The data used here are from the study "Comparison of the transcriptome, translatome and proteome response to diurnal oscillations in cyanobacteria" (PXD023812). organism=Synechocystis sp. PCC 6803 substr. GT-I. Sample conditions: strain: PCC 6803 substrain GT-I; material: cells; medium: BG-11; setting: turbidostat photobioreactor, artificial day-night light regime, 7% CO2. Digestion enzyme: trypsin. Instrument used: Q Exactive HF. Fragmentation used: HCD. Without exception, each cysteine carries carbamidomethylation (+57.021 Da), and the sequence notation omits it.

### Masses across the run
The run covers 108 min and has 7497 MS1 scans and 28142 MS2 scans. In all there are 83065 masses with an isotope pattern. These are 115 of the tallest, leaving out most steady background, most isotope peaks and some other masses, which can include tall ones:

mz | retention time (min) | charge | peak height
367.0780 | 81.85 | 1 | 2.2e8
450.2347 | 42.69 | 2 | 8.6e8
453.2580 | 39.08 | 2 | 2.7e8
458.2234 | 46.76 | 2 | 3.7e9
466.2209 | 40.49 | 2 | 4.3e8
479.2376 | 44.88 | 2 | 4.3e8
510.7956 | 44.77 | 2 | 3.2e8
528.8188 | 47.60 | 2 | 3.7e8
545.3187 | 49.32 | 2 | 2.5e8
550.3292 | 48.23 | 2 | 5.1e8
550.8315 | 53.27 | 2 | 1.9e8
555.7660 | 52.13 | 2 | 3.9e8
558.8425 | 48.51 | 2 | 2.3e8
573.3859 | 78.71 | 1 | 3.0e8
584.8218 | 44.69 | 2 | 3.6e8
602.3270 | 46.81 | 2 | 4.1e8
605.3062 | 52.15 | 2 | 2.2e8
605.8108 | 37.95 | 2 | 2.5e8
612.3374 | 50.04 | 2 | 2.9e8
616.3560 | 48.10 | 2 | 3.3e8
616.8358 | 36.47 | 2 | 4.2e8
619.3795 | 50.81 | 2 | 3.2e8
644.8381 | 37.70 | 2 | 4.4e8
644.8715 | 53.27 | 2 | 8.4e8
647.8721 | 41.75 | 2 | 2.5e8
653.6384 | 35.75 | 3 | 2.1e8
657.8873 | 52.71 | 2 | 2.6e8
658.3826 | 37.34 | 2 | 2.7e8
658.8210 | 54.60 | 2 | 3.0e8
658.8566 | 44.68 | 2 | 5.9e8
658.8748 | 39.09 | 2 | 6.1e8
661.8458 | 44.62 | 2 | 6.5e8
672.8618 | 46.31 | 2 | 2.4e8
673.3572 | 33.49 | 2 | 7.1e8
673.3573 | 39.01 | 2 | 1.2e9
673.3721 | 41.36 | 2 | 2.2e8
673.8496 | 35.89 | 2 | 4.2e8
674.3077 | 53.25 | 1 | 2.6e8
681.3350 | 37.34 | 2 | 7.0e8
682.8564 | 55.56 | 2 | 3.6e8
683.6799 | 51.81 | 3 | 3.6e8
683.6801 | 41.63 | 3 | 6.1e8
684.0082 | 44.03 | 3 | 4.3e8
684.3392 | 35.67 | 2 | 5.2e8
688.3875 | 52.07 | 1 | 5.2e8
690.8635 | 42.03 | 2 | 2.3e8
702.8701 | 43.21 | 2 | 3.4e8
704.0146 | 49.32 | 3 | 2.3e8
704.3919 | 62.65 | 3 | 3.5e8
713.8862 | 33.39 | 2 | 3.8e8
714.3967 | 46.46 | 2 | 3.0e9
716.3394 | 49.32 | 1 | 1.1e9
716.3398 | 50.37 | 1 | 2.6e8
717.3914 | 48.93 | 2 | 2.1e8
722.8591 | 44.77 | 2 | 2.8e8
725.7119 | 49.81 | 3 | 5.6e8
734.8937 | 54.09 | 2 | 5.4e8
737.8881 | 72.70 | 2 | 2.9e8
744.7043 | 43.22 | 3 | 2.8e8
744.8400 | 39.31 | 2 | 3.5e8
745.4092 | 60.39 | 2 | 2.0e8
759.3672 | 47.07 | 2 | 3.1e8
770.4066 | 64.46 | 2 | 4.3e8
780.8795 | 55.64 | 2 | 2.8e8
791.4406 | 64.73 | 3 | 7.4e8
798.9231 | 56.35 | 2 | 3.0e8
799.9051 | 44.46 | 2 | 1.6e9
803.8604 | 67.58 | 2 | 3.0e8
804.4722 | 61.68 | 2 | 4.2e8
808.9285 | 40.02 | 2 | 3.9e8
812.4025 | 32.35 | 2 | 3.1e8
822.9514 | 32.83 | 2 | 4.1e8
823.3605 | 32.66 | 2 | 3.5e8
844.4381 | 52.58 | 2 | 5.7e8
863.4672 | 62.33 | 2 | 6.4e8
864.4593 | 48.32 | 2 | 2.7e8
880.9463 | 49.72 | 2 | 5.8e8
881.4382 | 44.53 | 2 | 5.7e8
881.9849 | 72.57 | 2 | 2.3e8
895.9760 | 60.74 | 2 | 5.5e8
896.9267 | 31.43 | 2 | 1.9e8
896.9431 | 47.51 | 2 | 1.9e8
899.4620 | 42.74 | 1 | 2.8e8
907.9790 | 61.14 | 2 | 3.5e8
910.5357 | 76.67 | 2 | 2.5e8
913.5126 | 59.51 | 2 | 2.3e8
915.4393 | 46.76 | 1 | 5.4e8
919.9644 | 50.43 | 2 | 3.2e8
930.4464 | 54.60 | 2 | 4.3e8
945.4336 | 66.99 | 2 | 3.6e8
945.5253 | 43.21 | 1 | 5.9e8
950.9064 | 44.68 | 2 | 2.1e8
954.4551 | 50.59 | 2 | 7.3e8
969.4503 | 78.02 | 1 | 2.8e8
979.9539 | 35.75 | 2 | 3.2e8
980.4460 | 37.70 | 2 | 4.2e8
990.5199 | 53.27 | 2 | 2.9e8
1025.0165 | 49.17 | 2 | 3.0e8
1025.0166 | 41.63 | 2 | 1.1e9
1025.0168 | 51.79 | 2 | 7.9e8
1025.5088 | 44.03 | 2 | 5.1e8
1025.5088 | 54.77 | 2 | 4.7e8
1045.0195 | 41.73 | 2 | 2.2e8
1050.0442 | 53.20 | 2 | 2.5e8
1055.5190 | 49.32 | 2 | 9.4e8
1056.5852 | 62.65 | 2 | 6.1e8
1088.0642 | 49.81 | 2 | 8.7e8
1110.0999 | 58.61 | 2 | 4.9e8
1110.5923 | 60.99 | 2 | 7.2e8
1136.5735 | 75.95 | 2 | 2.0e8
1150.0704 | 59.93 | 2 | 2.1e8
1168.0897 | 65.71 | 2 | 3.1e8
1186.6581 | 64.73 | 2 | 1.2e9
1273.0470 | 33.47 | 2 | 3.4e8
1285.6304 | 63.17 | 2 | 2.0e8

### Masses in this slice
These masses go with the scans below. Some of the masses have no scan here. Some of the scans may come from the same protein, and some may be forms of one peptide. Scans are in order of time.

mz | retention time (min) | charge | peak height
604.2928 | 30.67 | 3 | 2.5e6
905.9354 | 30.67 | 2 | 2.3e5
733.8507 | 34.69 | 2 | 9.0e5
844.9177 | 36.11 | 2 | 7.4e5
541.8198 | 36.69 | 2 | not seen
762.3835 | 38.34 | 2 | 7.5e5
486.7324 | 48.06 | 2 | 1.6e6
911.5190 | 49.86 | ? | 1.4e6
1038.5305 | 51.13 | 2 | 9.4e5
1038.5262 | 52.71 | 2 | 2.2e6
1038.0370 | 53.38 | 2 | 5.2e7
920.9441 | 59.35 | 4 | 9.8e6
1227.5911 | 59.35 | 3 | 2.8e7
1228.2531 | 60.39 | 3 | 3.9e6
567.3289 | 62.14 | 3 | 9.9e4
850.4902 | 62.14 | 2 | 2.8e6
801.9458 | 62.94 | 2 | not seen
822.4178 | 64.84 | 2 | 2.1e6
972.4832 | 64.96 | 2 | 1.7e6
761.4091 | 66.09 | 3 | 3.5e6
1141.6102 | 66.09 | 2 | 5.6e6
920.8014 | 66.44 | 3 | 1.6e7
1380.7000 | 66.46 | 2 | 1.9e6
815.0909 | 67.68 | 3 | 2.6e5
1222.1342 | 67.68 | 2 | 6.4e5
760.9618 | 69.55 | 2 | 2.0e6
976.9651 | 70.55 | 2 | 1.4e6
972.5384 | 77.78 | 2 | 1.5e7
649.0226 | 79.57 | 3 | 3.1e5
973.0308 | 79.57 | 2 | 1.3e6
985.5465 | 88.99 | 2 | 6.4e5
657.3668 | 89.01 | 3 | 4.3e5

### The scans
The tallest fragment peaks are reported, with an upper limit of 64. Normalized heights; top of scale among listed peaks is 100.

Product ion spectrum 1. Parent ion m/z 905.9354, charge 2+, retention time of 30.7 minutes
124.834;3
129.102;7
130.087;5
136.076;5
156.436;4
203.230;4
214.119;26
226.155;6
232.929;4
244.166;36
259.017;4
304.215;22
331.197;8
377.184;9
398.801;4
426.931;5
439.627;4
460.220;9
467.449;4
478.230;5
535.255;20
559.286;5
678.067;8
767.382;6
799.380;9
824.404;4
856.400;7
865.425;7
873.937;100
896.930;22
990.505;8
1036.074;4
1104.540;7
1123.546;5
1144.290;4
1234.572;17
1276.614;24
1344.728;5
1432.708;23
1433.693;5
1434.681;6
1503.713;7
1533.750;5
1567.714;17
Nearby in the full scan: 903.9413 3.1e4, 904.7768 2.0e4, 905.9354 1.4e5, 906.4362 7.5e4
Fragment matches:
* 244.166 = y2 +PK
* 331.197 = y3 +S
* 535.255 = y5 +GM[Oxidation]
* 990.505 = y9
* 1234.572 = y11 +ED
* 1434.681 = y13 +TV
* 799.380 = y14^2 +Y
* 856.400 = y15^2 +N
* 214.119 = b2 +VN
* 377.184 = b3 +Y
* 478.230 = b4 +T
* 1276.614 = b11
* 1567.714 = b14 +GM[Oxidation]S
* 129.102 = y1-18
* 130.087 = y1-17
* 226.155 = y2-18
* 1533.750 = y14-64
* 767.382 = y14-64^2
* 824.404 = y15-64^2
* 460.220 = b4-18
* 559.286 = b5-18
* 1503.713 = b14-64
* 873.937 = p-64^2
* 896.930 = p-18^2
* 136.076 = imm(Y)
Candidates:
- VNYTVEDIRADGM[Oxidation]SPK - fairly confident

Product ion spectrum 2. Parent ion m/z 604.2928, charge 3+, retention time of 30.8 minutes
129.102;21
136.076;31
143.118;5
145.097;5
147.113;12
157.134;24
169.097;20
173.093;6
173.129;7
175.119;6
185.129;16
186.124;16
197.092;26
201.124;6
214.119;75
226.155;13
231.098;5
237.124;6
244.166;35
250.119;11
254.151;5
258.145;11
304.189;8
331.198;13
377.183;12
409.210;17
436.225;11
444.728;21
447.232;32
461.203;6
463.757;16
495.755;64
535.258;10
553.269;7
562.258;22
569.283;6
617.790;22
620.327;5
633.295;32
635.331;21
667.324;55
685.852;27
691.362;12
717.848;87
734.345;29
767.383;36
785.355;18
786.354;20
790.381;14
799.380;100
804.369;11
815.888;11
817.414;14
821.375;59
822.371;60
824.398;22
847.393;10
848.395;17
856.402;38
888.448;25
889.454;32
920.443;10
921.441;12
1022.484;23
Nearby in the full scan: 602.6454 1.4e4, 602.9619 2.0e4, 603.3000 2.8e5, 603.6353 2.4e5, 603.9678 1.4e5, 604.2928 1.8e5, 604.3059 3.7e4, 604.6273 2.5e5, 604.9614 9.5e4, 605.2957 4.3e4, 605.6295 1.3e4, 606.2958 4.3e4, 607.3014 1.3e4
The same neutral mass as scan 1, in a different charge state and at about the same time. The peaks in common include that scan's b2, b3, y2, y3, y5, y14^2 and y15^2.
Fragment matches:
* 147.113 = y1 +K
* 244.166 = y2 +P
* 331.198 = y3 +S
* 535.258 = y5 +GM[Oxidation]
* 495.755 = y9^2
* 553.269 = y10^2 +D
* 617.790 = y11^2 +E
* 717.848 = y13^2 +TV
* 799.380 = y14^2 +Y
* 856.402 = y15^2 +N
* 214.119 = b2 +VN
* 377.183 = b3 +Y
* 821.375 = b7
* 667.324 = b12^2
* 129.102 = y1-18
* 226.155 = y2-18
* 463.757 = y9-64^2
* 685.852 = y13-64^2
* 767.383 = y14-64^2
* 790.381 = y14-18^2
* 824.398 = y15-64^2
* 847.393 = y15-18^2
* 197.092 = b2-17
* 461.203 = b4-17
* 186.124 = a2
* 173.129 = int. TV-28
* 201.124 = int. TV
* 136.076 = imm(Y)
* 822.371 = b7 iso1
Candidates:
- VNYTVEDIRADGM[Oxidation]SPK - confident

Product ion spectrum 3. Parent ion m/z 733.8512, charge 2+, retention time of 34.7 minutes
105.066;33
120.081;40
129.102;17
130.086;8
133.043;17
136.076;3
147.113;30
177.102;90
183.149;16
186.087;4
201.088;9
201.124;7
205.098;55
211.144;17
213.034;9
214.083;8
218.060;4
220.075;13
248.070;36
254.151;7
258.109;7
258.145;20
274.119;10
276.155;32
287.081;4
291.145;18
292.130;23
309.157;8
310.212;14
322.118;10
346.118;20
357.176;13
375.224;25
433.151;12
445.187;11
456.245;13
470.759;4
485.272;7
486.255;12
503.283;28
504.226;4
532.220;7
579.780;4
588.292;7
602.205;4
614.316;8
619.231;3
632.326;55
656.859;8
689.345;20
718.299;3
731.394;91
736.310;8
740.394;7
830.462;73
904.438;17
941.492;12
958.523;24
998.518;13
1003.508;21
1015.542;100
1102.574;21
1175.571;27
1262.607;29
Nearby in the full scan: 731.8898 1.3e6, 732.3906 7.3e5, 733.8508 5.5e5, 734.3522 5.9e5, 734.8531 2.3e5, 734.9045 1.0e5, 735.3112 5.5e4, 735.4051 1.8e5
Fragment matches:
* 147.113 = y1 +K
* 276.155 = y2 +E
* 375.224 = y3 +V
* 503.283 = y4 +Q
* 632.326 = y5 +E
* 731.394 = y6 +V
* 830.462 = y7 +V
* 958.523 = y8 +Q
* 1015.542 = y9 +G
* 1175.571 = y10 +C
* 588.292 = y10^2
* 1262.607 = y11 +S
* 205.098 = b2 +GF
* 292.130 = b3 +S
* 736.310 = b7
* 129.102 = y1-18
* 130.086 = y1-17
* 258.145 = y2-18
* 485.272 = y4-18
* 486.255 = y4-17
* 614.316 = y5-18
* 941.492 = y8-17
* 470.759 = y8-18^2
* 998.518 = y9-17
* 579.780 = y10-17^2
* 274.119 = b3-18
* 619.231 = b6-18
* 718.299 = b7-18
* 177.102 = a2
* 186.087 = int. GQ
* 218.060 = int. CG
* 220.075 = int. SC-28
* 248.070 = int. SC
* 258.109 = int. EQ
* 346.118 = int. CGQ
* 357.176 = int. VEQ
* 433.151 = int. SCGQ
* 445.187 = int. CGQV
* 456.245 = int. QVVE
* 120.081 = imm(F)
* 133.043 = imm(C(cam))
Candidates:
- GFSCGQVVEQVEK - confident

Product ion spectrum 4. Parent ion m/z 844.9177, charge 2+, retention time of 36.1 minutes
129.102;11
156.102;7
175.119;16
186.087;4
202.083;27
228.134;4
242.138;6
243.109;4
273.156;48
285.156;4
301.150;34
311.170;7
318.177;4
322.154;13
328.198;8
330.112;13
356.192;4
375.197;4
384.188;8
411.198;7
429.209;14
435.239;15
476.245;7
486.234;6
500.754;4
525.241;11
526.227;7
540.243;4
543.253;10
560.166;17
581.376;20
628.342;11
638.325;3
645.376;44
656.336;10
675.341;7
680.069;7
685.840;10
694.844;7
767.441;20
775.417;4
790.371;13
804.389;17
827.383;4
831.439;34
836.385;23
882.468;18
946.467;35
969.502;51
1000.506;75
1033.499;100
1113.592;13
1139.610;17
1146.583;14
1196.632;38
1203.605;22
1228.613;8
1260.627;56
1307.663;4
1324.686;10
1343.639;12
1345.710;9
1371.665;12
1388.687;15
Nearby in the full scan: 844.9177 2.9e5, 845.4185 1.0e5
Fragment matches:
* 175.119 = y1 +R
* 322.154 = y2 +M[Oxidation]
* 435.239 = y3 +I
* 645.376 = y5 +PI
* 831.439 = y7 +GE
* 946.467 = y8 +N[Deamidated]
* 1033.499 = y9 +S
* 1146.583 = y10 +I
* 1203.605 = y11 +G
* 1260.627 = y12 +G
* 1388.687 = y13 +Q
* 694.844 = y13^2
* 202.083 = b3 +SGG
* 301.150 = b4 +V
* 429.209 = b5 +Q
* 486.234 = b6 +G
* 543.253 = b7 +G
* 656.336 = b8 +I
* 581.376 = y5-64
* 767.441 = y7-64
* 882.468 = y8-64
* 969.502 = y9-64
* 1139.610 = y11-64
* 1196.632 = y12-64
* 1324.686 = y13-64
* 1371.665 = y13-17
* 685.840 = y13-18^2
* 411.198 = b5-18
* 525.241 = b7-18
* 526.227 = b7-17
* 638.325 = b8-18
* 273.156 = a4
* 628.342 = a8
* 186.087 = int. QG
* 228.134 = int. VQ
* 243.109 = int. QGG
* 285.156 = int. GVQ
* 356.192 = int. QGGI
Candidates:
- SGGVQGGISN[Deamidated]GEPIIM[Oxidation]R - confident

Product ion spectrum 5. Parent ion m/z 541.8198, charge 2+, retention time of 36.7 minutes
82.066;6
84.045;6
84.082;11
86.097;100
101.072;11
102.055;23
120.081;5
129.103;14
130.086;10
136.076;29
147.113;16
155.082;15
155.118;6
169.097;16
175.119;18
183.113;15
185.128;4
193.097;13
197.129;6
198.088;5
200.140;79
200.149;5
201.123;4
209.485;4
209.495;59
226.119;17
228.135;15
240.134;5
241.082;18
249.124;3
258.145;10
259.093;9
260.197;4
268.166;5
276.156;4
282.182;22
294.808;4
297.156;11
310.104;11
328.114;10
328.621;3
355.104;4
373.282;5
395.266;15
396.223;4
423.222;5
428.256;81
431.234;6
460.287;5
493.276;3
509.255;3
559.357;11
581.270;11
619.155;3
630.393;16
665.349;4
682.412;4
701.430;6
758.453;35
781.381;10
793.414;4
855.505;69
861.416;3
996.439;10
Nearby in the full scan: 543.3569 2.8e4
Fragment matches:
* 175.119 = y1 +R
* 460.287 = y4 +TAI
* 559.357 = y5 +V
* 630.393 = y6 +A
* 701.430 = y7 +A
* 758.453 = y8 +G
* 855.505 = y9 +P
* 428.256 = y9^2
* 228.135 = b2 +NL
* 200.140 = a2
* 155.082 = int. PG
* 183.113 = int. VT-18
* 185.128 = int. AI
* 201.123 = int. VT
* 226.119 = int. PGA
* 268.166 = int. LPG
* 297.156 = int. PGAA
* 396.223 = int. PGAAV
* 86.097 = imm(L/I)
Candidates:
- NLPGAAVTAIR - confident

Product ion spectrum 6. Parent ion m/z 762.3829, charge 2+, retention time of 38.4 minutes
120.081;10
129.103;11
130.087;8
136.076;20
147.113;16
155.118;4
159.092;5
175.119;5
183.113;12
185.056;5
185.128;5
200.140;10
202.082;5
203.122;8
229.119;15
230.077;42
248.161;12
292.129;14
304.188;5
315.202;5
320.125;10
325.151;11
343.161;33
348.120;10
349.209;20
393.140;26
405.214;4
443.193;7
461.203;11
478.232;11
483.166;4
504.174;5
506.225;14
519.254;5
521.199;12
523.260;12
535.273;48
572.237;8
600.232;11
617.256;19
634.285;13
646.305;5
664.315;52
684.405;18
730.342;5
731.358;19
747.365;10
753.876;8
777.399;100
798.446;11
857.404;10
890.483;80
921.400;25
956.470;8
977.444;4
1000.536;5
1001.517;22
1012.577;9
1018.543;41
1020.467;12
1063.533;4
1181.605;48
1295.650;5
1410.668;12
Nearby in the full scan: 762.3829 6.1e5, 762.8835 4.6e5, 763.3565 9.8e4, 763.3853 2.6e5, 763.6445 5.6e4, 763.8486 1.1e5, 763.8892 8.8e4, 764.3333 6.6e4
Fragment matches:
* 147.113 = y1 +K
* 248.161 = y2 +T
* 349.209 = y3 +T
* 535.273 = y5 +GE
* 664.315 = y6 +E
* 777.399 = y7 +I
* 890.483 = y8 +I
* 1018.543 = y9 +Q
* 1181.605 = y10 +Y
* 1295.650 = y11 +N
* 1410.668 = y12 +N[Deamidated]
* 229.119 = b2 +LN[Deamidated]
* 343.161 = b3 +N
* 506.225 = b4 +Y
* 634.285 = b5 +Q
* 747.365 = b6 +I
* 129.103 = y1-18
* 130.087 = y1-17
* 646.305 = y6-18
* 1000.536 = y9-18
* 1001.517 = y9-17
* 325.151 = b3-18
* 617.256 = b5-17
* 730.342 = b6-17
* 478.232 = a4
* 753.876 = p-17^2
* 202.082 = int. N[Deamidated]N-28
* 230.077 = int. N[Deamidated]N
* 292.129 = int. YQ
* 393.140 = int. N[Deamidated]NY
* 405.214 = int. YQI
* 519.254 = int. NYQI
* 521.199 = int. N[Deamidated]NYQ
* 136.076 = imm(Y)
Candidates:
- LN[Deamidated]NYQIIEGETTK - confident

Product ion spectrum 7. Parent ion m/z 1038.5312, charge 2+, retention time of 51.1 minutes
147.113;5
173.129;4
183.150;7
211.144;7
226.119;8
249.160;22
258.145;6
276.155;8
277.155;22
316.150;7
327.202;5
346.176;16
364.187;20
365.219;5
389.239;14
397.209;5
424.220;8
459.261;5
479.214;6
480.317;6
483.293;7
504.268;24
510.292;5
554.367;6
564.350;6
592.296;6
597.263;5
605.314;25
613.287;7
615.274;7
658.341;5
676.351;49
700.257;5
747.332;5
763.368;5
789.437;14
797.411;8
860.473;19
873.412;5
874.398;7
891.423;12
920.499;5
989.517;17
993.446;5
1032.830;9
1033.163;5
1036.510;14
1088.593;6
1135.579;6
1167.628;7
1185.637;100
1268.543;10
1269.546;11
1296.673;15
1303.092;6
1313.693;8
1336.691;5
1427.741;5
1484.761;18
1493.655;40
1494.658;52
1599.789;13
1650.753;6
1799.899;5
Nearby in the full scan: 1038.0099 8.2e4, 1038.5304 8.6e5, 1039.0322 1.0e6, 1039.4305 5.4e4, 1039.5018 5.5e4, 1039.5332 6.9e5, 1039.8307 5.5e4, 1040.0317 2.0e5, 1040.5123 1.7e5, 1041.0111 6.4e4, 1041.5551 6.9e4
Fragment matches:
* 147.113 = y1 +K
* 276.155 = y2 +E
* 389.239 = y3 +L
* 504.268 = y4 +N[Deamidated]
* 605.314 = y5 +T
* 676.351 = y6 +A
* 789.437 = y7 +I
* 860.473 = y8 +A
* 989.517 = y9 +E
* 1088.593 = y10 +V
* 1185.637 = y11 +P
* 1313.693 = y12 +Q
* 1427.741 = y13 +N
* 1484.761 = y14 +G
* 1599.789 = y15 +D
* 1799.899 = y17 +SL
* 277.155 = b2 +LY
* 364.187 = b3 +S
* 592.296 = b5 +LD
* 763.368 = b7 +GN
* 891.423 = b8 +Q
* 258.145 = y2-18
* 658.341 = y6-18
* 1167.628 = y11-18
* 1296.673 = y12-17
* 346.176 = b3-18
* 459.261 = b4-18
* 873.412 = b8-18
* 874.398 = b8-17
* 249.160 = a2
* 226.119 = int. QP
* 316.150 = int. SLD
* 397.209 = int. PVEA
* 479.214 = int. YSLD
* 510.292 = int. PVEAI
Candidates:
- LYSLDGNQPVEAIATN[Deamidated]LEK - confident

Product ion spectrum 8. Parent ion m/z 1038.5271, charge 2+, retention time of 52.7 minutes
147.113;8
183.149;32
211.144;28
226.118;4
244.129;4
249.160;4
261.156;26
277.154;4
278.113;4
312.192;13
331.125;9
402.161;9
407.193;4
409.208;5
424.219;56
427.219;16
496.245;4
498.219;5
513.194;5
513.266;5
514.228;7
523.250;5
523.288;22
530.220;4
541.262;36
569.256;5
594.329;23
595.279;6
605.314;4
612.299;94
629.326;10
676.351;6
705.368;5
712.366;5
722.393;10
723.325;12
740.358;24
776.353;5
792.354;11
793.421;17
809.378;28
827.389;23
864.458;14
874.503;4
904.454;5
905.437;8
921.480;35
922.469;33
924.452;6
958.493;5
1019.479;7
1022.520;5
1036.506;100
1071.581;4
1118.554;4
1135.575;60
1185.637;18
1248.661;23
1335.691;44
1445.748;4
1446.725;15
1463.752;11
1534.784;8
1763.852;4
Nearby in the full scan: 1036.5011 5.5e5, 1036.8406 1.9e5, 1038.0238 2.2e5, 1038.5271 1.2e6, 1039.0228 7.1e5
Fragment matches: -
Candidates: unidentified

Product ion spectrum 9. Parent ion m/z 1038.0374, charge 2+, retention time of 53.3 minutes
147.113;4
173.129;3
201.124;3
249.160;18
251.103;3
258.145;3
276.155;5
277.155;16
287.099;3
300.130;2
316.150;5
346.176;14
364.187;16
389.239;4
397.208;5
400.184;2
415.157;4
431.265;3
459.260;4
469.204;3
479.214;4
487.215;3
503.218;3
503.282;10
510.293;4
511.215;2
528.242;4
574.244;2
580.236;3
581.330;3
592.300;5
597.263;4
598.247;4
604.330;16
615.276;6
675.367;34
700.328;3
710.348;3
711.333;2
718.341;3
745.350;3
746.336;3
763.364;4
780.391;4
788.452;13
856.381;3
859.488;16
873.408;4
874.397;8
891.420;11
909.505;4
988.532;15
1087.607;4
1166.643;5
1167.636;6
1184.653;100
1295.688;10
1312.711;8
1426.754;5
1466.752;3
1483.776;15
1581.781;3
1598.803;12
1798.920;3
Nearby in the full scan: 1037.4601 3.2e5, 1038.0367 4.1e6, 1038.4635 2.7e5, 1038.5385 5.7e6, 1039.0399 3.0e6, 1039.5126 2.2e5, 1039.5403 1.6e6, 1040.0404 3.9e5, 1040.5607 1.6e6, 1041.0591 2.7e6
Compared with scan 7, the neutral mass is about 0.99 Da lighter. Shared peaks include scan 7's b2, b3, b5, b7, b8, y1, y2 and y3. Moved by the same mass: scan 7's y4 to 503.282, y5 to 604.330, y6 to 675.367, y7 to 788.452, y8 to 859.488.
Fragment matches:
* 147.113 = y1 +K
* 276.155 = y2 +E
* 389.239 = y3 +L
* 503.282 = y4 +N
* 604.330 = y5 +T
* 675.367 = y6 +A
* 788.452 = y7 +I
* 859.488 = y8 +A
* 988.532 = y9 +E
* 1087.607 = y10 +V
* 1184.653 = y11 +P
* 1312.711 = y12 +Q
* 1426.754 = y13 +N
* 1483.776 = y14 +G
* 1598.803 = y15 +D
* 1798.920 = y17 +SL
* 277.155 = b2 +LY
* 364.187 = b3 +S
* 592.300 = b5 +LD
* 763.364 = b7 +GN
* 891.420 = b8 +Q
* 258.145 = y2-18
* 1166.643 = y11-18
* 1167.636 = y11-17
* 1295.688 = y12-17
* 1466.752 = y14-17
* 1581.781 = y15-17
* 346.176 = b3-18
* 459.260 = b4-18
* 745.350 = b7-18
* 746.336 = b7-17
* 873.408 = b8-18
* 874.397 = b8-17
* 249.160 = a2
* 173.129 = int. SL-28
* 201.124 = int. SL
* 251.103 = int. YS
* 287.099 = int. DGN
* 300.130 = int. GNQ
* 316.150 = int. SLD
* 397.208 = int. PVEA
* 400.184 = int. LDGN
* 415.157 = int. DGNQ
* 479.214 = int. YSLD
* 510.293 = int. PVEAI
* 581.330 = int. PVEAIA
Candidates:
- LYSLDGNQPVEAIATNLEK - confident

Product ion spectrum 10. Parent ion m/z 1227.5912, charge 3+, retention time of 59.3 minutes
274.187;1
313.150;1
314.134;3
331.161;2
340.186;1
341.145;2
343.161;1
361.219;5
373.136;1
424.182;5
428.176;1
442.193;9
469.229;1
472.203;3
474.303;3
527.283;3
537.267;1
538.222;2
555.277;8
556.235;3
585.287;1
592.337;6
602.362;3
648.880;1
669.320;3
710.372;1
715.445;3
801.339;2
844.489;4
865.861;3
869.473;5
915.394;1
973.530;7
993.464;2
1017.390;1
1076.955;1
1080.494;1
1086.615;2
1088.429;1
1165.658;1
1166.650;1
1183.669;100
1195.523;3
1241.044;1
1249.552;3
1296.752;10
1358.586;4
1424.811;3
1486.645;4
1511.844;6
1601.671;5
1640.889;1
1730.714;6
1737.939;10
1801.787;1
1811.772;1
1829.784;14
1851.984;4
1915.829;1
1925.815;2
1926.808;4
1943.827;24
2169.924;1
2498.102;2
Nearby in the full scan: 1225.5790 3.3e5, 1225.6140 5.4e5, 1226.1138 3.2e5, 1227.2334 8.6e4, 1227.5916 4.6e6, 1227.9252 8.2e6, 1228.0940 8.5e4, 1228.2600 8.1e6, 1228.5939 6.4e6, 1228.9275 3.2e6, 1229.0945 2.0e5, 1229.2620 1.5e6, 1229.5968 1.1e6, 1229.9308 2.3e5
Fragment matches:
* 274.187 = y2 +VR
* 361.219 = y3 +S
* 474.303 = y4 +L
* 602.362 = y5 +Q
* 715.445 = y6 +L
* 844.489 = y7 +E
* 973.530 = y8 +E
* 1086.615 = y9 +I
* 1183.669 = y10 +P
* 592.337 = y10^2
* 1296.752 = y11 +I
* 648.880 = y11^2
* 1424.811 = y12 +Q
* 1511.844 = y13 +S
* 1640.889 = y14 +E
* 1737.939 = y15 +P
* 869.473 = y15^2
* 1851.984 = y16 +N
* 343.161 = b3 +DLN
* 472.203 = b4 +E
* 585.287 = b5 +L
* 993.464 = b9
* 1080.494 = b10 +S
* 1195.523 = b11 +D
* 1358.586 = b12 +Y
* 1486.645 = b13 +Q
* 1601.671 = b14 +D
* 801.339 = b14^2
* 1730.714 = b15 +E
* 865.861 = b15^2
* 1829.784 = b16 +V
* 915.394 = b16^2
* 1943.827 = b17 +N
* 2169.924 = b19 +PE
* 2498.102 = b22 +SQI
* 1249.552 = b22^2
* 1165.658 = y10-18
* 1166.650 = y10-17
* 1811.772 = b16-18
* 1925.815 = b17-18
* 1926.808 = b17-17
* 1076.955 = b19-17^2
* 1241.044 = b22-17^2
* 1801.787 = a16
* 1915.829 = a17
* 314.134 = int. PES
* 340.186 = int. PIE
* 341.145 = int. NPE
* 373.136 = int. QDE
* 428.176 = int. NPES
* 442.193 = int. PESQ
* 469.229 = int. PIEE
* 555.277 = int. PESQI
* 710.372 = int. PIEELQ
Candidates:
- DLNELEAAHSDYQDEVNPESQIPIEELQLSVR - confident

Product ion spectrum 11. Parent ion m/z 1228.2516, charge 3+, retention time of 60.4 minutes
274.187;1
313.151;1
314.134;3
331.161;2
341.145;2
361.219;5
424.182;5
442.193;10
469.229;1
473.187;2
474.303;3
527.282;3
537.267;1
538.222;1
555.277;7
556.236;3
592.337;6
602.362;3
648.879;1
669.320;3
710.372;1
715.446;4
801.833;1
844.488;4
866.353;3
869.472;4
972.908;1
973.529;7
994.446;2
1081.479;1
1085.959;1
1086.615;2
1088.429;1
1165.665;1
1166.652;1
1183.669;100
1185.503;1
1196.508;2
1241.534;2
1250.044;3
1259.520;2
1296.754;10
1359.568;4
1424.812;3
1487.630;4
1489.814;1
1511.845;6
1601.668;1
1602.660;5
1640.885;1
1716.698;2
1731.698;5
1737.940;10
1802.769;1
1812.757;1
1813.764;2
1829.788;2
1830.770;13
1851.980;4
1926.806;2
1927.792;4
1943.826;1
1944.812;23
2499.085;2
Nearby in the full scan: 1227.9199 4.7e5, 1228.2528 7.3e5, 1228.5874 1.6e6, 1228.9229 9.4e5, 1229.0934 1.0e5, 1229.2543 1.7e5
Fragment matches:
* 274.187 = y2 +VR
* 361.219 = y3 +S
* 474.303 = y4 +L
* 602.362 = y5 +Q
* 715.446 = y6 +L
* 844.488 = y7 +E
* 973.529 = y8 +E
* 1086.615 = y9 +I
* 1183.669 = y10 +P
* 592.337 = y10^2
* 1296.754 = y11 +I
* 648.879 = y11^2
* 1424.812 = y12 +Q
* 1511.845 = y13 +S
* 1640.885 = y14 +E
* 1737.940 = y15 +P
* 869.472 = y15^2
* 1851.980 = y16 +N
* 473.187 = b4
* 994.446 = b9
* 1081.479 = b10 +S
* 1196.508 = b11 +D
* 1359.568 = b12 +Y
* 1487.630 = b13 +Q
* 1602.660 = b14 +D
* 801.833 = b14^2
* 1731.698 = b15 +E
* 866.353 = b15^2
* 1830.770 = b16 +V
* 1944.812 = b17 +N
* 972.908 = b17^2
* 1085.959 = b19^2 +PE
* 2499.085 = b22 +SQI
* 1250.044 = b22^2
* 1165.665 = y10-18
* 1812.757 = b16-18
* 1926.806 = b17-18
* 1927.792 = b17-17
* 1241.534 = b22-17^2
* 1802.769 = a16
* 314.134 = int. PES
* 341.145 = int. NPE
* 442.193 = int. PESQ
* 469.229 = int. PIEE
* 555.277 = int. PESQI
* 710.372 = int. PIEELQ
* 1813.764 = b16-18 iso1
Candidates:
- DLN[Deamidated]ELEAAHSDYQDEVNPESQIPIEELQLSVR as its M+1 isotope - fairly confident

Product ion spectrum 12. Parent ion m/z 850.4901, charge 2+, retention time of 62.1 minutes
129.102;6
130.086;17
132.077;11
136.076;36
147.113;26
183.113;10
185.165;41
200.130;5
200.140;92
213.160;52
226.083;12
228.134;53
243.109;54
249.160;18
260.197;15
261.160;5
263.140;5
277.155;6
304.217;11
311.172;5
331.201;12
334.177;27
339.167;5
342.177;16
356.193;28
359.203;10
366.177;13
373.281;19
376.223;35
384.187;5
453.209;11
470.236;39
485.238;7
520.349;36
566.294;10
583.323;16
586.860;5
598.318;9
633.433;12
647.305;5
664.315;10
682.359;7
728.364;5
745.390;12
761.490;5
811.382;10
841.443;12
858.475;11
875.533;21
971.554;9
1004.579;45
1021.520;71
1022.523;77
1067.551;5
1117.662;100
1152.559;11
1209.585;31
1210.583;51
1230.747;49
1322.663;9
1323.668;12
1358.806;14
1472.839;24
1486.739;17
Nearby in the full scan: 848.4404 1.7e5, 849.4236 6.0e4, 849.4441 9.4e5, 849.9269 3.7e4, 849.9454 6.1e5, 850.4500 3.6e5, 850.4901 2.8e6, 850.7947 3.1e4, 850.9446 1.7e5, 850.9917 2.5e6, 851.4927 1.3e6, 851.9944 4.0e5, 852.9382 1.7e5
Fragment matches:
* 147.113 = y1 +K
* 260.197 = y2 +I
* 373.281 = y3 +L
* 520.349 = y4 +F
* 633.433 = y5 +I
* 761.490 = y6 +Q
* 875.533 = y7 +N
* 1004.579 = y8 +E
* 1117.662 = y9 +L
* 1230.747 = y10 +I
* 1358.806 = y11 +Q
* 1472.839 = y12 +N
* 228.134 = b2 +NI
* 342.177 = b3 +N
* 470.236 = b4 +Q
* 583.323 = b5 +I
* 1067.551 = b9
* 129.102 = y1-18
* 130.086 = y1-17
* 453.209 = b4-17
* 566.294 = b5-17
* 200.140 = a2
* 243.109 = int. NQ
* 261.160 = int. IF
* 356.193 = int. INQ
* 485.238 = int. LENQ
Candidates:
- NINQILENQIFLIK - confident
Probably mixed in: IVYLGMPLFSSDEVK (2+, m/z 849.44): b2 213.160, b3 376.223, y6 664.315, y7 811.382, y9 1021.520, y10 1152.559, y11 1209.585, y12 1322.663, b12 1323.668

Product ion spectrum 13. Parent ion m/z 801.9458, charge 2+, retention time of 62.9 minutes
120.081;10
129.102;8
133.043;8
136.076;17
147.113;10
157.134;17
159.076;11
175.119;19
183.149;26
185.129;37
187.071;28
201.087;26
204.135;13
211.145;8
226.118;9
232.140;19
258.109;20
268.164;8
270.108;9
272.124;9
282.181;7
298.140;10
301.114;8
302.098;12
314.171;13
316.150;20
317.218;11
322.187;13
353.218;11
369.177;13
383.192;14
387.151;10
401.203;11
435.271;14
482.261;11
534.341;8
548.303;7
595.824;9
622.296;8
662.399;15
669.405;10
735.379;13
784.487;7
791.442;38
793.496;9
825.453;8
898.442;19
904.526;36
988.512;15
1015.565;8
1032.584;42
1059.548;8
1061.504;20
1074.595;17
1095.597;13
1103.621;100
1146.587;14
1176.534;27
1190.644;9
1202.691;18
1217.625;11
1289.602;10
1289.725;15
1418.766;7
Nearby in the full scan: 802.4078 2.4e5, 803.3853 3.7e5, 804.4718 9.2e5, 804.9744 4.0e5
Fragment matches:
* 175.119 = y1 +R
* 322.187 = y2 +F
* 435.271 = y3 +L
* 534.341 = y4 +V
* 662.399 = y5 +Q
* 791.442 = y6 +E
* 904.526 = y7 +I
* 1032.584 = y8 +Q
* 1103.621 = y9 +A
* 1202.691 = y10 +V
* 1289.725 = y11 +S
* 1418.766 = y12 +E
* 185.129 = b2 +LA
* 314.171 = b3 +E
* 401.203 = b4 +S
* 1015.565 = y8-17
* 383.192 = b4-18
* 482.261 = b5-18
* 157.134 = a2
* 201.087 = int. AE
* 258.109 = int. EQ
* 298.140 = int. ESV-18
* 316.150 = int. ESV
* 120.081 = imm(F)
Candidates:
- LAESVAQIEQVLFR - confident

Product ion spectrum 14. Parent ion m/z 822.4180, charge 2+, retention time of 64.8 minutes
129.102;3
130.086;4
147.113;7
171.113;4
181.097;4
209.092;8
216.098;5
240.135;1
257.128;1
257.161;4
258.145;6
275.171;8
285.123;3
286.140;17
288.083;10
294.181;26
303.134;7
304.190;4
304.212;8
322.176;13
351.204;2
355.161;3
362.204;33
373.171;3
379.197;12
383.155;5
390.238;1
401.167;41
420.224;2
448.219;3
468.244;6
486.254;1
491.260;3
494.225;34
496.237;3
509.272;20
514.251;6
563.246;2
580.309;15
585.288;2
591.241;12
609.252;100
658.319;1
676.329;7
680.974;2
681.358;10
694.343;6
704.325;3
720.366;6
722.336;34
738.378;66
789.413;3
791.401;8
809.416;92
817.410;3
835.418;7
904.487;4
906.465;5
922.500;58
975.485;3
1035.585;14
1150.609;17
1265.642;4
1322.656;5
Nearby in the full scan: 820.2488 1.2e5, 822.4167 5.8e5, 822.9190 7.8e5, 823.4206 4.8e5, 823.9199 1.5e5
Fragment matches:
* 147.113 = y1 +K
* 275.171 = y2 +Q
* 362.204 = y3 +S
* 509.272 = y4 +F
* 580.309 = y5 +A
* 681.358 = y6 +T
* 738.378 = y7 +G
* 809.416 = y8 +A
* 922.500 = y9 +L
* 1035.585 = y10 +L
* 1150.609 = y11 +D
* 1265.642 = y12 +D
* 1322.656 = y13 +G
* 209.092 = b2 +[Gln->pyro-Glu]-QP
* 322.176 = b3 +I
* 379.197 = b4 +G
* 494.225 = b5 +D
* 609.252 = b6 +D
* 722.336 = b7 +L
* 835.418 = b8 +L
* 906.465 = b9 +A
* 129.102 = y1-18
* 130.086 = y1-17
* 257.161 = y2-18
* 258.145 = y2-17
* 491.260 = y4-18
* 720.366 = y7-18
* 791.401 = y8-18
* 904.487 = y9-18
* 591.241 = b6-18
* 704.325 = b7-18
* 817.410 = b8-18
* 181.097 = a2
* 294.181 = a3
* 351.204 = a4
* 694.343 = a7
* 171.113 = int. IG
* 216.098 = int. SQ
* 286.140 = int. IGD
* 288.083 = int. GDD
* 401.167 = int. IGDD
Candidates:
- [Gln->pyro-Glu]-QPIGDDLLAGTAFSQK - confident

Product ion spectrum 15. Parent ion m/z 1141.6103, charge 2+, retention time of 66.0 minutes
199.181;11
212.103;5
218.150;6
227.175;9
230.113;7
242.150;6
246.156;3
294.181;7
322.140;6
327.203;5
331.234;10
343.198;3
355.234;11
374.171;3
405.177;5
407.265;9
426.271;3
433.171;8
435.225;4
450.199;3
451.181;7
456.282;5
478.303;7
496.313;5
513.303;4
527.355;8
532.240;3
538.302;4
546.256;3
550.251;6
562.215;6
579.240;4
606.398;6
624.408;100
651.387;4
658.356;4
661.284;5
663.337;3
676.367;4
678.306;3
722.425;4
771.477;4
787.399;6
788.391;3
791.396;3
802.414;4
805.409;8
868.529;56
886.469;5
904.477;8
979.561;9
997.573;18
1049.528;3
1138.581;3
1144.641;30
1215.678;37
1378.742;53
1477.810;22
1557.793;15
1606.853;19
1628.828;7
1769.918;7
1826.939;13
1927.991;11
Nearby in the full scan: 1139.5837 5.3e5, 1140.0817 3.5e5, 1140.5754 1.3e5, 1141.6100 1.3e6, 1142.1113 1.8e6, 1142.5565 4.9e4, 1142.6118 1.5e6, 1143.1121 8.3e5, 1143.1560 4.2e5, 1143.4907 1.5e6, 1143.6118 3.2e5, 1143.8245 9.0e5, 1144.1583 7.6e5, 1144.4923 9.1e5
Fragment matches:
* 218.150 = y2 +AK
* 331.234 = y3 +L
* 527.355 = y5 +PV
* 624.408 = y6 +P
* 771.477 = y7 +F
* 868.529 = y8 +P
* 997.573 = y9 +E
* 1144.641 = y10 +F
* 1215.678 = y11 +A
* 1378.742 = y12 +Y
* 1477.810 = y13 +V
* 1606.853 = y14 +E
* 1769.918 = y15 +Y
* 1826.939 = y16 +G
* 1927.991 = y17 +T
* 227.175 = b2 +LL
* 355.234 = b3 +Q
* 456.282 = b4 +T
* 513.303 = b5 +G
* 676.367 = b6 +Y
* 805.409 = b7 +E
* 904.477 = b8 +V
* 1138.581 = b10 +YA
* 979.561 = y9-18
* 658.356 = b6-18
* 787.399 = b7-18
* 886.469 = b8-18
* 1049.528 = b9-18
* 199.181 = a2
* 212.103 = int. QT-18
* 230.113 = int. QT
* 242.150 = int. LQ
* 294.181 = int. PPV
* 322.140 = int. TGY
* 343.198 = int. LQT
* 374.171 = int. FEP
* 407.265 = int. PPVL
* 450.199 = int. QTGY
* 451.181 = int. TGYE
* 478.303 = int. PPVLA
* 538.302 = int. PFPPV
* 651.387 = int. PFPPVL
Candidates:
- LLQTGYEVYAFEPFPPVLAK - confident

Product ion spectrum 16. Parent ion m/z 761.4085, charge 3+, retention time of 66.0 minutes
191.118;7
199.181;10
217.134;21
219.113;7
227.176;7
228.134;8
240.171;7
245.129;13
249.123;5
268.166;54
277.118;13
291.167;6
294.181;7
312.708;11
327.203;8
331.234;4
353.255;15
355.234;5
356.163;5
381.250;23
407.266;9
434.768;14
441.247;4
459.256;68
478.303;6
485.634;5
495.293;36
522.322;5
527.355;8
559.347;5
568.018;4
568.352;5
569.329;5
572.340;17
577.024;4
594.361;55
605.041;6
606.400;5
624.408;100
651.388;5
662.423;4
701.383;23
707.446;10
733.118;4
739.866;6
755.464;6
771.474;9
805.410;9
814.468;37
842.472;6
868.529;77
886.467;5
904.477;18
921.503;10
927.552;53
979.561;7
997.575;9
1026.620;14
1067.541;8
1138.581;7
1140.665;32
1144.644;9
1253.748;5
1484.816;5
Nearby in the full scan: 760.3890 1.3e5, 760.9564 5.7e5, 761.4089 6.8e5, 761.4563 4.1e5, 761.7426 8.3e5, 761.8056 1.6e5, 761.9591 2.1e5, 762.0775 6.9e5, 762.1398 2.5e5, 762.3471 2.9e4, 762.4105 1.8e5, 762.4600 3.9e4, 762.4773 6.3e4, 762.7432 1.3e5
The same neutral mass as scan 15, at another charge and at about the same time. Recurring here: that scan's b10, y3, y5, y6, y7, y8, y9 and y10.
Fragment matches:
* 331.234 = y3 +LAK
* 527.355 = y5 +PV
* 624.408 = y6 +P
* 312.708 = y6^2
* 771.474 = y7 +F
* 868.529 = y8 +P
* 434.768 = y8^2
* 997.575 = y9 +E
* 1144.644 = y10 +F
* 227.176 = b2 +LL
* 355.234 = b3 +Q
* 805.410 = b7
* 904.477 = b8 +V
* 1067.541 = b9 +Y
* 1138.581 = b10 +A
* 979.561 = y9-18
* 495.293 = b5-18
* 886.467 = b8-18
* 199.181 = a2
* 294.181 = int. PPV
* 381.250 = int. PVLA
* 407.266 = int. PPVL
* 441.247 = int. FPPV
* 478.303 = int. PPVLA
* 651.388 = int. PFPPVL
Candidates:
- LLQTGYEVYAFEPFPPVLAK - confident

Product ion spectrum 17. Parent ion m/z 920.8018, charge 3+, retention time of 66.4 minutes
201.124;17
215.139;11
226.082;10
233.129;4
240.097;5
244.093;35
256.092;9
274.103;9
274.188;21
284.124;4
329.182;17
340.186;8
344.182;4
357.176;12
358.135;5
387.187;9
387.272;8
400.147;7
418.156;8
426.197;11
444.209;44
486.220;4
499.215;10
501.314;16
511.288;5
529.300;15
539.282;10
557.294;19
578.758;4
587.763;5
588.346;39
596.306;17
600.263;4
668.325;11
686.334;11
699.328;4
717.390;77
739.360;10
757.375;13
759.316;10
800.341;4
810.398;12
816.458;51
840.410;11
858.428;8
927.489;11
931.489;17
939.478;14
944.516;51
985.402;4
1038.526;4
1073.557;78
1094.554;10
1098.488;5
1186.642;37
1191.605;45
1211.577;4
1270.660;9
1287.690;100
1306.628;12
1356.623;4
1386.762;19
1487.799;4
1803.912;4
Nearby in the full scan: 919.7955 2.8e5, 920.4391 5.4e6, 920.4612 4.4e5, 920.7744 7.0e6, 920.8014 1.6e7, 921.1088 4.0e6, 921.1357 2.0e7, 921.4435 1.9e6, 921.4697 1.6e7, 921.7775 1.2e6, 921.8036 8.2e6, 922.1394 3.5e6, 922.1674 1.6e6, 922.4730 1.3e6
Fragment matches:
* 274.188 = y2 +VR
* 387.272 = y3 +I
* 501.314 = y4 +N
* 588.346 = y5 +S
* 717.390 = y6 +E
* 816.458 = y7 +V
* 944.516 = y8 +Q
* 1073.557 = y9 +E
* 1186.642 = y10 +L
* 1287.690 = y11 +T
* 1386.762 = y12 +V
* 1487.799 = y13 +T
* 1803.912 = y16 +DSN
* 201.124 = b2 +SI
* 329.182 = b3 +Q
* 444.209 = b4 +D
* 557.294 = b5 +I
* 686.334 = b6 +E
* 757.375 = b7 +A
* 858.428 = b8 +T
* 927.489 = y8-17
* 1270.660 = y11-17
* 426.197 = b4-18
* 539.282 = b5-18
* 668.325 = b6-18
* 739.360 = b7-18
* 840.410 = b8-18
* 939.478 = b9-18
* 1356.623 = b13-18
* 529.300 = a5
* 215.139 = int. TL
* 244.093 = int. QD
* 344.182 = int. TLE
* 357.176 = int. IQD
* 387.187 = int. ATVD
* 418.156 = int. DSNT
* 486.220 = int. QDIE
Candidates:
- SIQDIEATVDSNTVTLEQVESNIVR - confident

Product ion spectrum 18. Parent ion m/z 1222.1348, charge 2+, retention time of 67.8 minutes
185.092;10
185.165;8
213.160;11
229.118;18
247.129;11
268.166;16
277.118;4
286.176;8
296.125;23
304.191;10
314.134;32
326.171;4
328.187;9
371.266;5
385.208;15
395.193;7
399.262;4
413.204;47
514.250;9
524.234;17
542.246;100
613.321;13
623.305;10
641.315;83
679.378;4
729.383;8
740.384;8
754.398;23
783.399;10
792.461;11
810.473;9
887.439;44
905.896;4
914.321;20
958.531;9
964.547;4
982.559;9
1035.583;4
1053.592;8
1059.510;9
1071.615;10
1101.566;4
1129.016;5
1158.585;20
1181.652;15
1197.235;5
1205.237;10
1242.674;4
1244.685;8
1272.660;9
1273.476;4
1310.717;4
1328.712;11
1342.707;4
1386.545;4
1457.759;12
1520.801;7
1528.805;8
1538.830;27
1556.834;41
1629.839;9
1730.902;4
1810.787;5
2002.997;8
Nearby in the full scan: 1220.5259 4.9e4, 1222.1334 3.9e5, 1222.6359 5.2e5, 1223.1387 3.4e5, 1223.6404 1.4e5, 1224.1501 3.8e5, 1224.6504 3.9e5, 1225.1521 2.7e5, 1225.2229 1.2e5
Fragment matches:
* 247.129 = y2 +ID
* 887.439 = y8
* 286.176 = b3 +LTA
* 399.262 = b4 +I
* 810.473 = b9
* 982.559 = b11 +TA
* 1053.592 = b12 +A
* 1181.652 = b13 +Q
* 1328.712 = b14 +F
* 1457.759 = b15 +E
* 1556.834 = b16 +V
* 229.118 = y2-18
* 328.187 = y3-18
* 268.166 = b3-18
* 792.461 = b9-18
* 964.547 = b11-18
* 1035.583 = b12-18
* 1310.717 = b14-18
* 1538.830 = b16-18
* 371.266 = a4
* 296.125 = int. PSE-18
* 314.134 = int. PSE
* 326.171 = int. EVP
* 413.204 = int. EVPS
* 542.246 = int. PSEVE
* 641.315 = int. PSEVEV
Candidates:
- LTAIGPGTVTAAQFEVPSEVEVID - fairly confident

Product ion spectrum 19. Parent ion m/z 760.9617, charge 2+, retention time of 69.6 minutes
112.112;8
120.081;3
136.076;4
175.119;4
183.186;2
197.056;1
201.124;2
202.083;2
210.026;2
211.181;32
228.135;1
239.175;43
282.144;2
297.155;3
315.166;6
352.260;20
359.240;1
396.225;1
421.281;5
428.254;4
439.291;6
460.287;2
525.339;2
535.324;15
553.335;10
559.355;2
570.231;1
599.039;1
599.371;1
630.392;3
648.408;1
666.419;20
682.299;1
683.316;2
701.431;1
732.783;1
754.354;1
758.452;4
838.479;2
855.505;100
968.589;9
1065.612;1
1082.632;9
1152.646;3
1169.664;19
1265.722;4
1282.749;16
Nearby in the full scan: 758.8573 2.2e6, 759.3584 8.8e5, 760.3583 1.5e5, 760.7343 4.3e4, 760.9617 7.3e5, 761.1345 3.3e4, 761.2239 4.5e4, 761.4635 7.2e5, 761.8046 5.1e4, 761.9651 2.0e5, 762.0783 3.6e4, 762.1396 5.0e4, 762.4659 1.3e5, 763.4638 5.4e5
Compared with scan 5, this peptide measures about 438.28 Da heavier. Shared peaks include that scan's y1, y4, y5, y6, y7, y8, y9 and y9^2. Moved by the same mass: scan 5's b2 to 666.419 (b6 here).
Fragment matches:
* 175.119 = y1 +R
* 359.240 = y3 +AI
* 460.287 = y4 +T
* 559.355 = y5 +V
* 630.392 = y6 +A
* 701.431 = y7 +A
* 758.452 = y8 +G
* 855.505 = y9 +P
* 428.254 = y9^2
* 968.589 = y10 +L
* 1082.632 = y11 +N
* 1169.664 = y12 +S
* 1282.749 = y13 +L
* 239.175 = b2 +[Delta:H(2)C(2)]-VL
* 352.260 = b3 +L
* 439.291 = b4 +S
* 553.335 = b5 +N
* 666.419 = b6 +L
* 838.479 = y9-17
* 1065.612 = y11-17
* 1152.646 = y12-17
* 1265.722 = y13-17
* 421.281 = b4-18
* 535.324 = b5-18
* 648.408 = b6-18
* 211.181 = a2
* 525.339 = a5
* 201.124 = int. LS
* 202.083 = int. SN
* 228.135 = int. NL
* 297.155 = int. PGAA
* 315.166 = int. LSN
* 396.225 = int. PGAAV
Candidates:
- [Delta:H(2)C(2)]-VLLSNLPGAAVTAIR - fairly confident

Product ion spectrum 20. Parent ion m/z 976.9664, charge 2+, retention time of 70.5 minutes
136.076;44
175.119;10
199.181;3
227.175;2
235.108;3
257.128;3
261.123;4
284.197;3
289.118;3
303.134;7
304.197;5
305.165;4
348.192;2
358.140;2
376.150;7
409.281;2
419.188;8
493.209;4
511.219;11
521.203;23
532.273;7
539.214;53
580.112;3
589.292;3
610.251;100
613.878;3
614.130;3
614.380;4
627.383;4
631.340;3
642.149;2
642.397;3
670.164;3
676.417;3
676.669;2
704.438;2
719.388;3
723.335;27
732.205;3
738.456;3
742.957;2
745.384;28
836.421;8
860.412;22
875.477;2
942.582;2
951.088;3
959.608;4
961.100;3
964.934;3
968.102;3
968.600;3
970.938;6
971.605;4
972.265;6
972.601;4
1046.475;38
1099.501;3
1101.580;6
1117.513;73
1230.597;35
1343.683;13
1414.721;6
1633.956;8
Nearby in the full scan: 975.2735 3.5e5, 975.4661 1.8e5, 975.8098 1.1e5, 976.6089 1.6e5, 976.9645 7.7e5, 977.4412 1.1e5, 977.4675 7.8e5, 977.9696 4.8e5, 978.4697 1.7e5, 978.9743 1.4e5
Fragment matches: -
Candidates: no confident match

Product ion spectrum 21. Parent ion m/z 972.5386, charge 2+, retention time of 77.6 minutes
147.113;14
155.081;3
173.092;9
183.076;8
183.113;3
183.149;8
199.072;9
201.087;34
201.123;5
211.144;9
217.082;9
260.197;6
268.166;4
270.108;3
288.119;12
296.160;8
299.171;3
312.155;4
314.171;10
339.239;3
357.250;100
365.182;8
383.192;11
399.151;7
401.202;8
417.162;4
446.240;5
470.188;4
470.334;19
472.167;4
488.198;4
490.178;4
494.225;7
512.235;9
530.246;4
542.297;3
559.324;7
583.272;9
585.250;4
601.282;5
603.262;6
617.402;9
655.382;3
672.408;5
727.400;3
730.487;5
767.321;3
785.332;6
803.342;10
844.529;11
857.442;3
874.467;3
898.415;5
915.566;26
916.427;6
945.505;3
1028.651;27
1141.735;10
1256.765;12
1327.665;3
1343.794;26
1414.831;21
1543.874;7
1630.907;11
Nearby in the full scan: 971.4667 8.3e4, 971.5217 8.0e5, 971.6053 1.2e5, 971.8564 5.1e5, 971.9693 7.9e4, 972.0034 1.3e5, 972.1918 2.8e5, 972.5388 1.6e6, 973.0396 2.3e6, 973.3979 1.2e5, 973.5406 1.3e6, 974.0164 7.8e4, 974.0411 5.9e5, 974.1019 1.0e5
Fragment matches:
* 147.113 = y1 +K
* 260.197 = y2 +L
* 357.250 = y3 +P
* 470.334 = y4 +I
* 617.402 = y5 +F
* 730.487 = y6 +L
* 844.529 = y7 +N
* 915.566 = y8 +A
* 1028.651 = y9 +I
* 1141.735 = y10 +I
* 1256.765 = y11 +D
* 1343.794 = y12 +S
* 1414.831 = y13 +A
* 1543.874 = y14 +E
* 1630.907 = y15 +S
* 201.087 = b2 +EA
* 314.171 = b3 +L
* 401.202 = b4 +S
* 530.246 = b5 +E
* 601.282 = b6 +A
* 803.342 = b8 +SD
* 916.427 = b9 +I
* 1327.665 = b13
* 339.239 = y3-18
* 183.076 = b2-18
* 296.160 = b3-18
* 383.192 = b4-18
* 512.235 = b5-18
* 583.272 = b6-18
* 785.332 = b8-18
* 898.415 = b9-18
* 173.092 = a2
* 183.113 = int. LS-18
* 183.149 = int. IP-28
* 199.072 = int. SE-18
* 201.123 = int. LS
* 211.144 = int. IP
* 217.082 = int. SE
* 270.108 = int. SEA-18
* 288.119 = int. SEA
* 299.171 = int. IAN
* 446.240 = int. ANLF
Candidates:
- EALSEASDIIANLFIPLK - confident

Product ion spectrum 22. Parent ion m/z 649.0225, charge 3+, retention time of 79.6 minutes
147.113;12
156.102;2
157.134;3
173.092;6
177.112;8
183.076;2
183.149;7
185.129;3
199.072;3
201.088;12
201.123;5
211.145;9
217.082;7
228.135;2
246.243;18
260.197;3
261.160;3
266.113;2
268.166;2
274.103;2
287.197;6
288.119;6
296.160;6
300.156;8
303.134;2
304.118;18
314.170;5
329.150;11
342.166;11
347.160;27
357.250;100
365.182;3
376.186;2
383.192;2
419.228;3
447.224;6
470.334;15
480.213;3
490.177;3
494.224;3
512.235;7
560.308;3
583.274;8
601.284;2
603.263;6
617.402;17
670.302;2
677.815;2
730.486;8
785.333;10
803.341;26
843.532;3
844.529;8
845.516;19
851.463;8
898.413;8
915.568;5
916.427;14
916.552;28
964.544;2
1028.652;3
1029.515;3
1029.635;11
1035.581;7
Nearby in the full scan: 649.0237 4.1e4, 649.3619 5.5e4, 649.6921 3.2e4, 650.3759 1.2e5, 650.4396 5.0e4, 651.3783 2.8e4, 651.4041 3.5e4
Compared with scan 21, this peptide measures about 0.98 Da heavier. Shared peaks include scan 21's b8, b9, y1, y2, y3, y4, y5 and y6. Moved by the same mass: scan 21's y7 to 845.516, y8 to 916.552, y9 to 1029.635.
Fragment matches:
* 147.113 = y1 +K
* 260.197 = y2 +L
* 357.250 = y3 +P
* 470.334 = y4 +I
* 617.402 = y5 +F
* 730.486 = y6 +L
* 845.516 = y7 +N[Deamidated]
* 916.552 = y8 +A
* 1029.635 = y9 +I
* 201.088 = b2 +EA
* 314.170 = b3 +L
* 601.284 = b6 +SEA
* 803.341 = b8 +SD
* 916.427 = b9 +I
* 1029.515 = b10 +I
* 183.076 = b2-18
* 296.160 = b3-18
* 383.192 = b4-18
* 512.235 = b5-18
* 583.274 = b6-18
* 670.302 = b7-18
* 785.333 = b8-18
* 898.413 = b9-18
* 173.092 = a2
* 157.134 = int. AL-28
* 183.149 = int. IP-28
* 185.129 = int. AL
* 199.072 = int. SE-18
* 201.123 = int. LS
* 211.145 = int. IP
* 217.082 = int. SE
* 261.160 = int. LF
* 274.103 = int. ASD
* 288.119 = int. SEA
* 300.156 = int. IAN[Deamidated]
* 376.186 = int. N[Deamidated]LF
* 447.224 = int. AN[Deamidated]LF
Candidates:
- EALSEASDIIAN[Deamidated]LFIPLK - confident

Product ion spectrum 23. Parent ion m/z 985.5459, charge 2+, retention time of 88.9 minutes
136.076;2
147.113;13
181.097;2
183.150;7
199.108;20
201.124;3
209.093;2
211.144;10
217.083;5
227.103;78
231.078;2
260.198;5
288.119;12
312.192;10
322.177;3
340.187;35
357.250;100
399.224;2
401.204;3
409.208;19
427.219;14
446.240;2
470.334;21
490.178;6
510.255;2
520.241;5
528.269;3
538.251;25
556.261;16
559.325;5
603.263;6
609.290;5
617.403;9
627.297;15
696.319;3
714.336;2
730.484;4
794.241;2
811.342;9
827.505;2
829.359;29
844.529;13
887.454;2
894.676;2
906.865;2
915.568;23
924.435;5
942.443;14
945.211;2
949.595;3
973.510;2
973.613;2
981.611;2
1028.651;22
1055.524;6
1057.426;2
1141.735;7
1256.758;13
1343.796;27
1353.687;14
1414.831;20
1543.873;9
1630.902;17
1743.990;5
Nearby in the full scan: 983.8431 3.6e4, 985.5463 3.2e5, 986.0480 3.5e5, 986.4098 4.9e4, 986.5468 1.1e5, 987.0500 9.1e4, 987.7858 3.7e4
Against scan 21, this peptide measures about 26.01 Da heavier. The peaks in common include scan 21's y8, y9, y10, y11, y12, y13, y14 and y15. Moved by the same mass: that scan's b2 to 227.103, b3 to 340.187, b4 to 427.219, b5 to 556.261, b6 to 627.297.
Fragment matches:
* 147.113 = y1 +K
* 260.198 = y2 +L
* 357.250 = y3 +P
* 470.334 = y4 +I
* 617.403 = y5 +F
* 730.484 = y6 +L
* 844.529 = y7 +N
* 915.568 = y8 +A
* 1028.651 = y9 +I
* 1141.735 = y10 +I
* 1256.758 = y11 +D
* 1343.796 = y12 +S
* 1414.831 = y13 +A
* 1543.873 = y14 +E
* 1630.902 = y15 +S
* 1743.990 = y16 +L
* 227.103 = b2 +[Delta:H(2)C(2)]-EA
* 340.187 = b3 +L
* 427.219 = b4 +S
* 556.261 = b5 +E
* 627.297 = b6 +A
* 714.336 = b7 +S
* 829.359 = b8 +D
* 942.443 = b9 +I
* 1055.524 = b10 +I
* 1353.687 = b13 +ANL
* 827.505 = y7-17
* 209.093 = b2-18
* 322.177 = b3-18
* 409.208 = b4-18
* 538.251 = b5-18
* 609.290 = b6-18
* 696.319 = b7-18
* 811.342 = b8-18
* 924.435 = b9-18
* 199.108 = a2
* 312.192 = a3
* 399.224 = a4
* 528.269 = a5
* 183.150 = int. IP-28
* 201.124 = int. LS
* 211.144 = int. IP
* 217.083 = int. SE
* 288.119 = int. SEA
* 401.204 = int. ALSE
* 446.240 = int. ANLF
Candidates:
- [Delta:H(2)C(2)]-EALSEASDIIANLFIPLK - fairly confident

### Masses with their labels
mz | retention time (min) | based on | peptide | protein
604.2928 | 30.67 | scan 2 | VNYTVEDIRADGM[Oxidation]SPK | rpoA
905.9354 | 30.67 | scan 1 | VNYTVEDIRADGM[Oxidation]SPK | rpoA
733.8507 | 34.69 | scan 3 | GFSCGQVVEQVEK | Regulatory components of sensory transduction system (P73724)
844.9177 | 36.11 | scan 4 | SGGVQGGISN[Deamidated]GEPIIM[Oxidation]R | aroC
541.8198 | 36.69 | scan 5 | NLPGAAVTAIR | rpoA
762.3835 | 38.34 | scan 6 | LN[Deamidated]NYQIIEGETTK | Regulatory components of sensory transduction system (P73724)
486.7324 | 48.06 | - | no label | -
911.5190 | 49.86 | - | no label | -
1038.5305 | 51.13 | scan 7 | LYSLDGNQPVEAIATN[Deamidated]LEK | adk1
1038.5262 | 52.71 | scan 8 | no label | -
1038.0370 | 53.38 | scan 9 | LYSLDGNQPVEAIATNLEK | adk1
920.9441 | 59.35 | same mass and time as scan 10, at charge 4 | DLNELEAAHSDYQDEVNPESQIPIEELQLSVR | rpoA
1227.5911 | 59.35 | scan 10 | DLNELEAAHSDYQDEVNPESQIPIEELQLSVR | rpoA
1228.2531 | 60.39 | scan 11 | DLN[Deamidated]ELEAAHSDYQDEVNPESQIPIEELQLSVR as its M+1 isotope | rpoA
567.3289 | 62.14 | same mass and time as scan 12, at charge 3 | NINQILENQIFLIK | Slr0909 protein (Q55375)
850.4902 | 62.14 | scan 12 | NINQILENQIFLIK | Slr0909 protein (Q55375)
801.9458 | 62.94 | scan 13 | LAESVAQIEQVLFR | Regulatory components of sensory transduction system (P73724)
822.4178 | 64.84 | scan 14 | [Gln->pyro-Glu]-QPIGDDLLAGTAFSQK | Slr2144 protein (P73681)
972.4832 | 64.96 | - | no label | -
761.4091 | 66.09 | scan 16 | LLQTGYEVYAFEPFPPVLAK | Slr0909 protein (Q55375)
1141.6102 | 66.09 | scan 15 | LLQTGYEVYAFEPFPPVLAK | Slr0909 protein (Q55375)
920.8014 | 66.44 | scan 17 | SIQDIEATVDSNTVTLEQVESNIVR | aroC
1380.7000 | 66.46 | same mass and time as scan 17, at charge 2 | SIQDIEATVDSNTVTLEQVESNIVR | aroC
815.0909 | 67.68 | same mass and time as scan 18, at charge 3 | LTAIGPGTVTAAQFEVPSEVEVID | rpoA
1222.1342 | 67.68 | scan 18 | LTAIGPGTVTAAQFEVPSEVEVID | rpoA
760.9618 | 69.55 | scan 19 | [Delta:H(2)C(2)]-VLLSNLPGAAVTAIR | rpoA
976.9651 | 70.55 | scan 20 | no label | -
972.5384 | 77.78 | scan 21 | EALSEASDIIANLFIPLK | rpoA
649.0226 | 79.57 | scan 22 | EALSEASDIIAN[Deamidated]LFIPLK | rpoA
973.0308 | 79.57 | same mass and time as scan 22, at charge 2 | EALSEASDIIAN[Deamidated]LFIPLK | rpoA
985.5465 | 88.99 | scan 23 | [Delta:H(2)C(2)]-EALSEASDIIANLFIPLK | rpoA
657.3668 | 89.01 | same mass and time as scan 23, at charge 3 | [Delta:H(2)C(2)]-EALSEASDIIANLFIPLK | rpoA

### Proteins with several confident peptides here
- Scans 1, 2, 5, 10, 11, 18, 19, 21, 22 and 23: 6 peptides of DNA-directed RNA polymerase subunit alpha (rpoA, P73297). These scans cover residues 43-57, 99-122, 176-191 and 208-257 of its 314 residues.
- Scans 3, 6 and 13: 3 peptides of Regulatory components of sensory transduction system (sll1624, P73724). These scans cover residues 28-53 and 134-147 of its 334 residues.
- Scans 4 and 17: 2 peptides of Chorismate synthase (aroC, P23353). These scans cover residues 158-182 and 281-297 of its 362 residues.
- Scans 12, 15 and 16: 2 peptides of Slr0909 protein (slr0909, Q55375). These scans cover residues 57-70 and 231-250 of its 450 residues.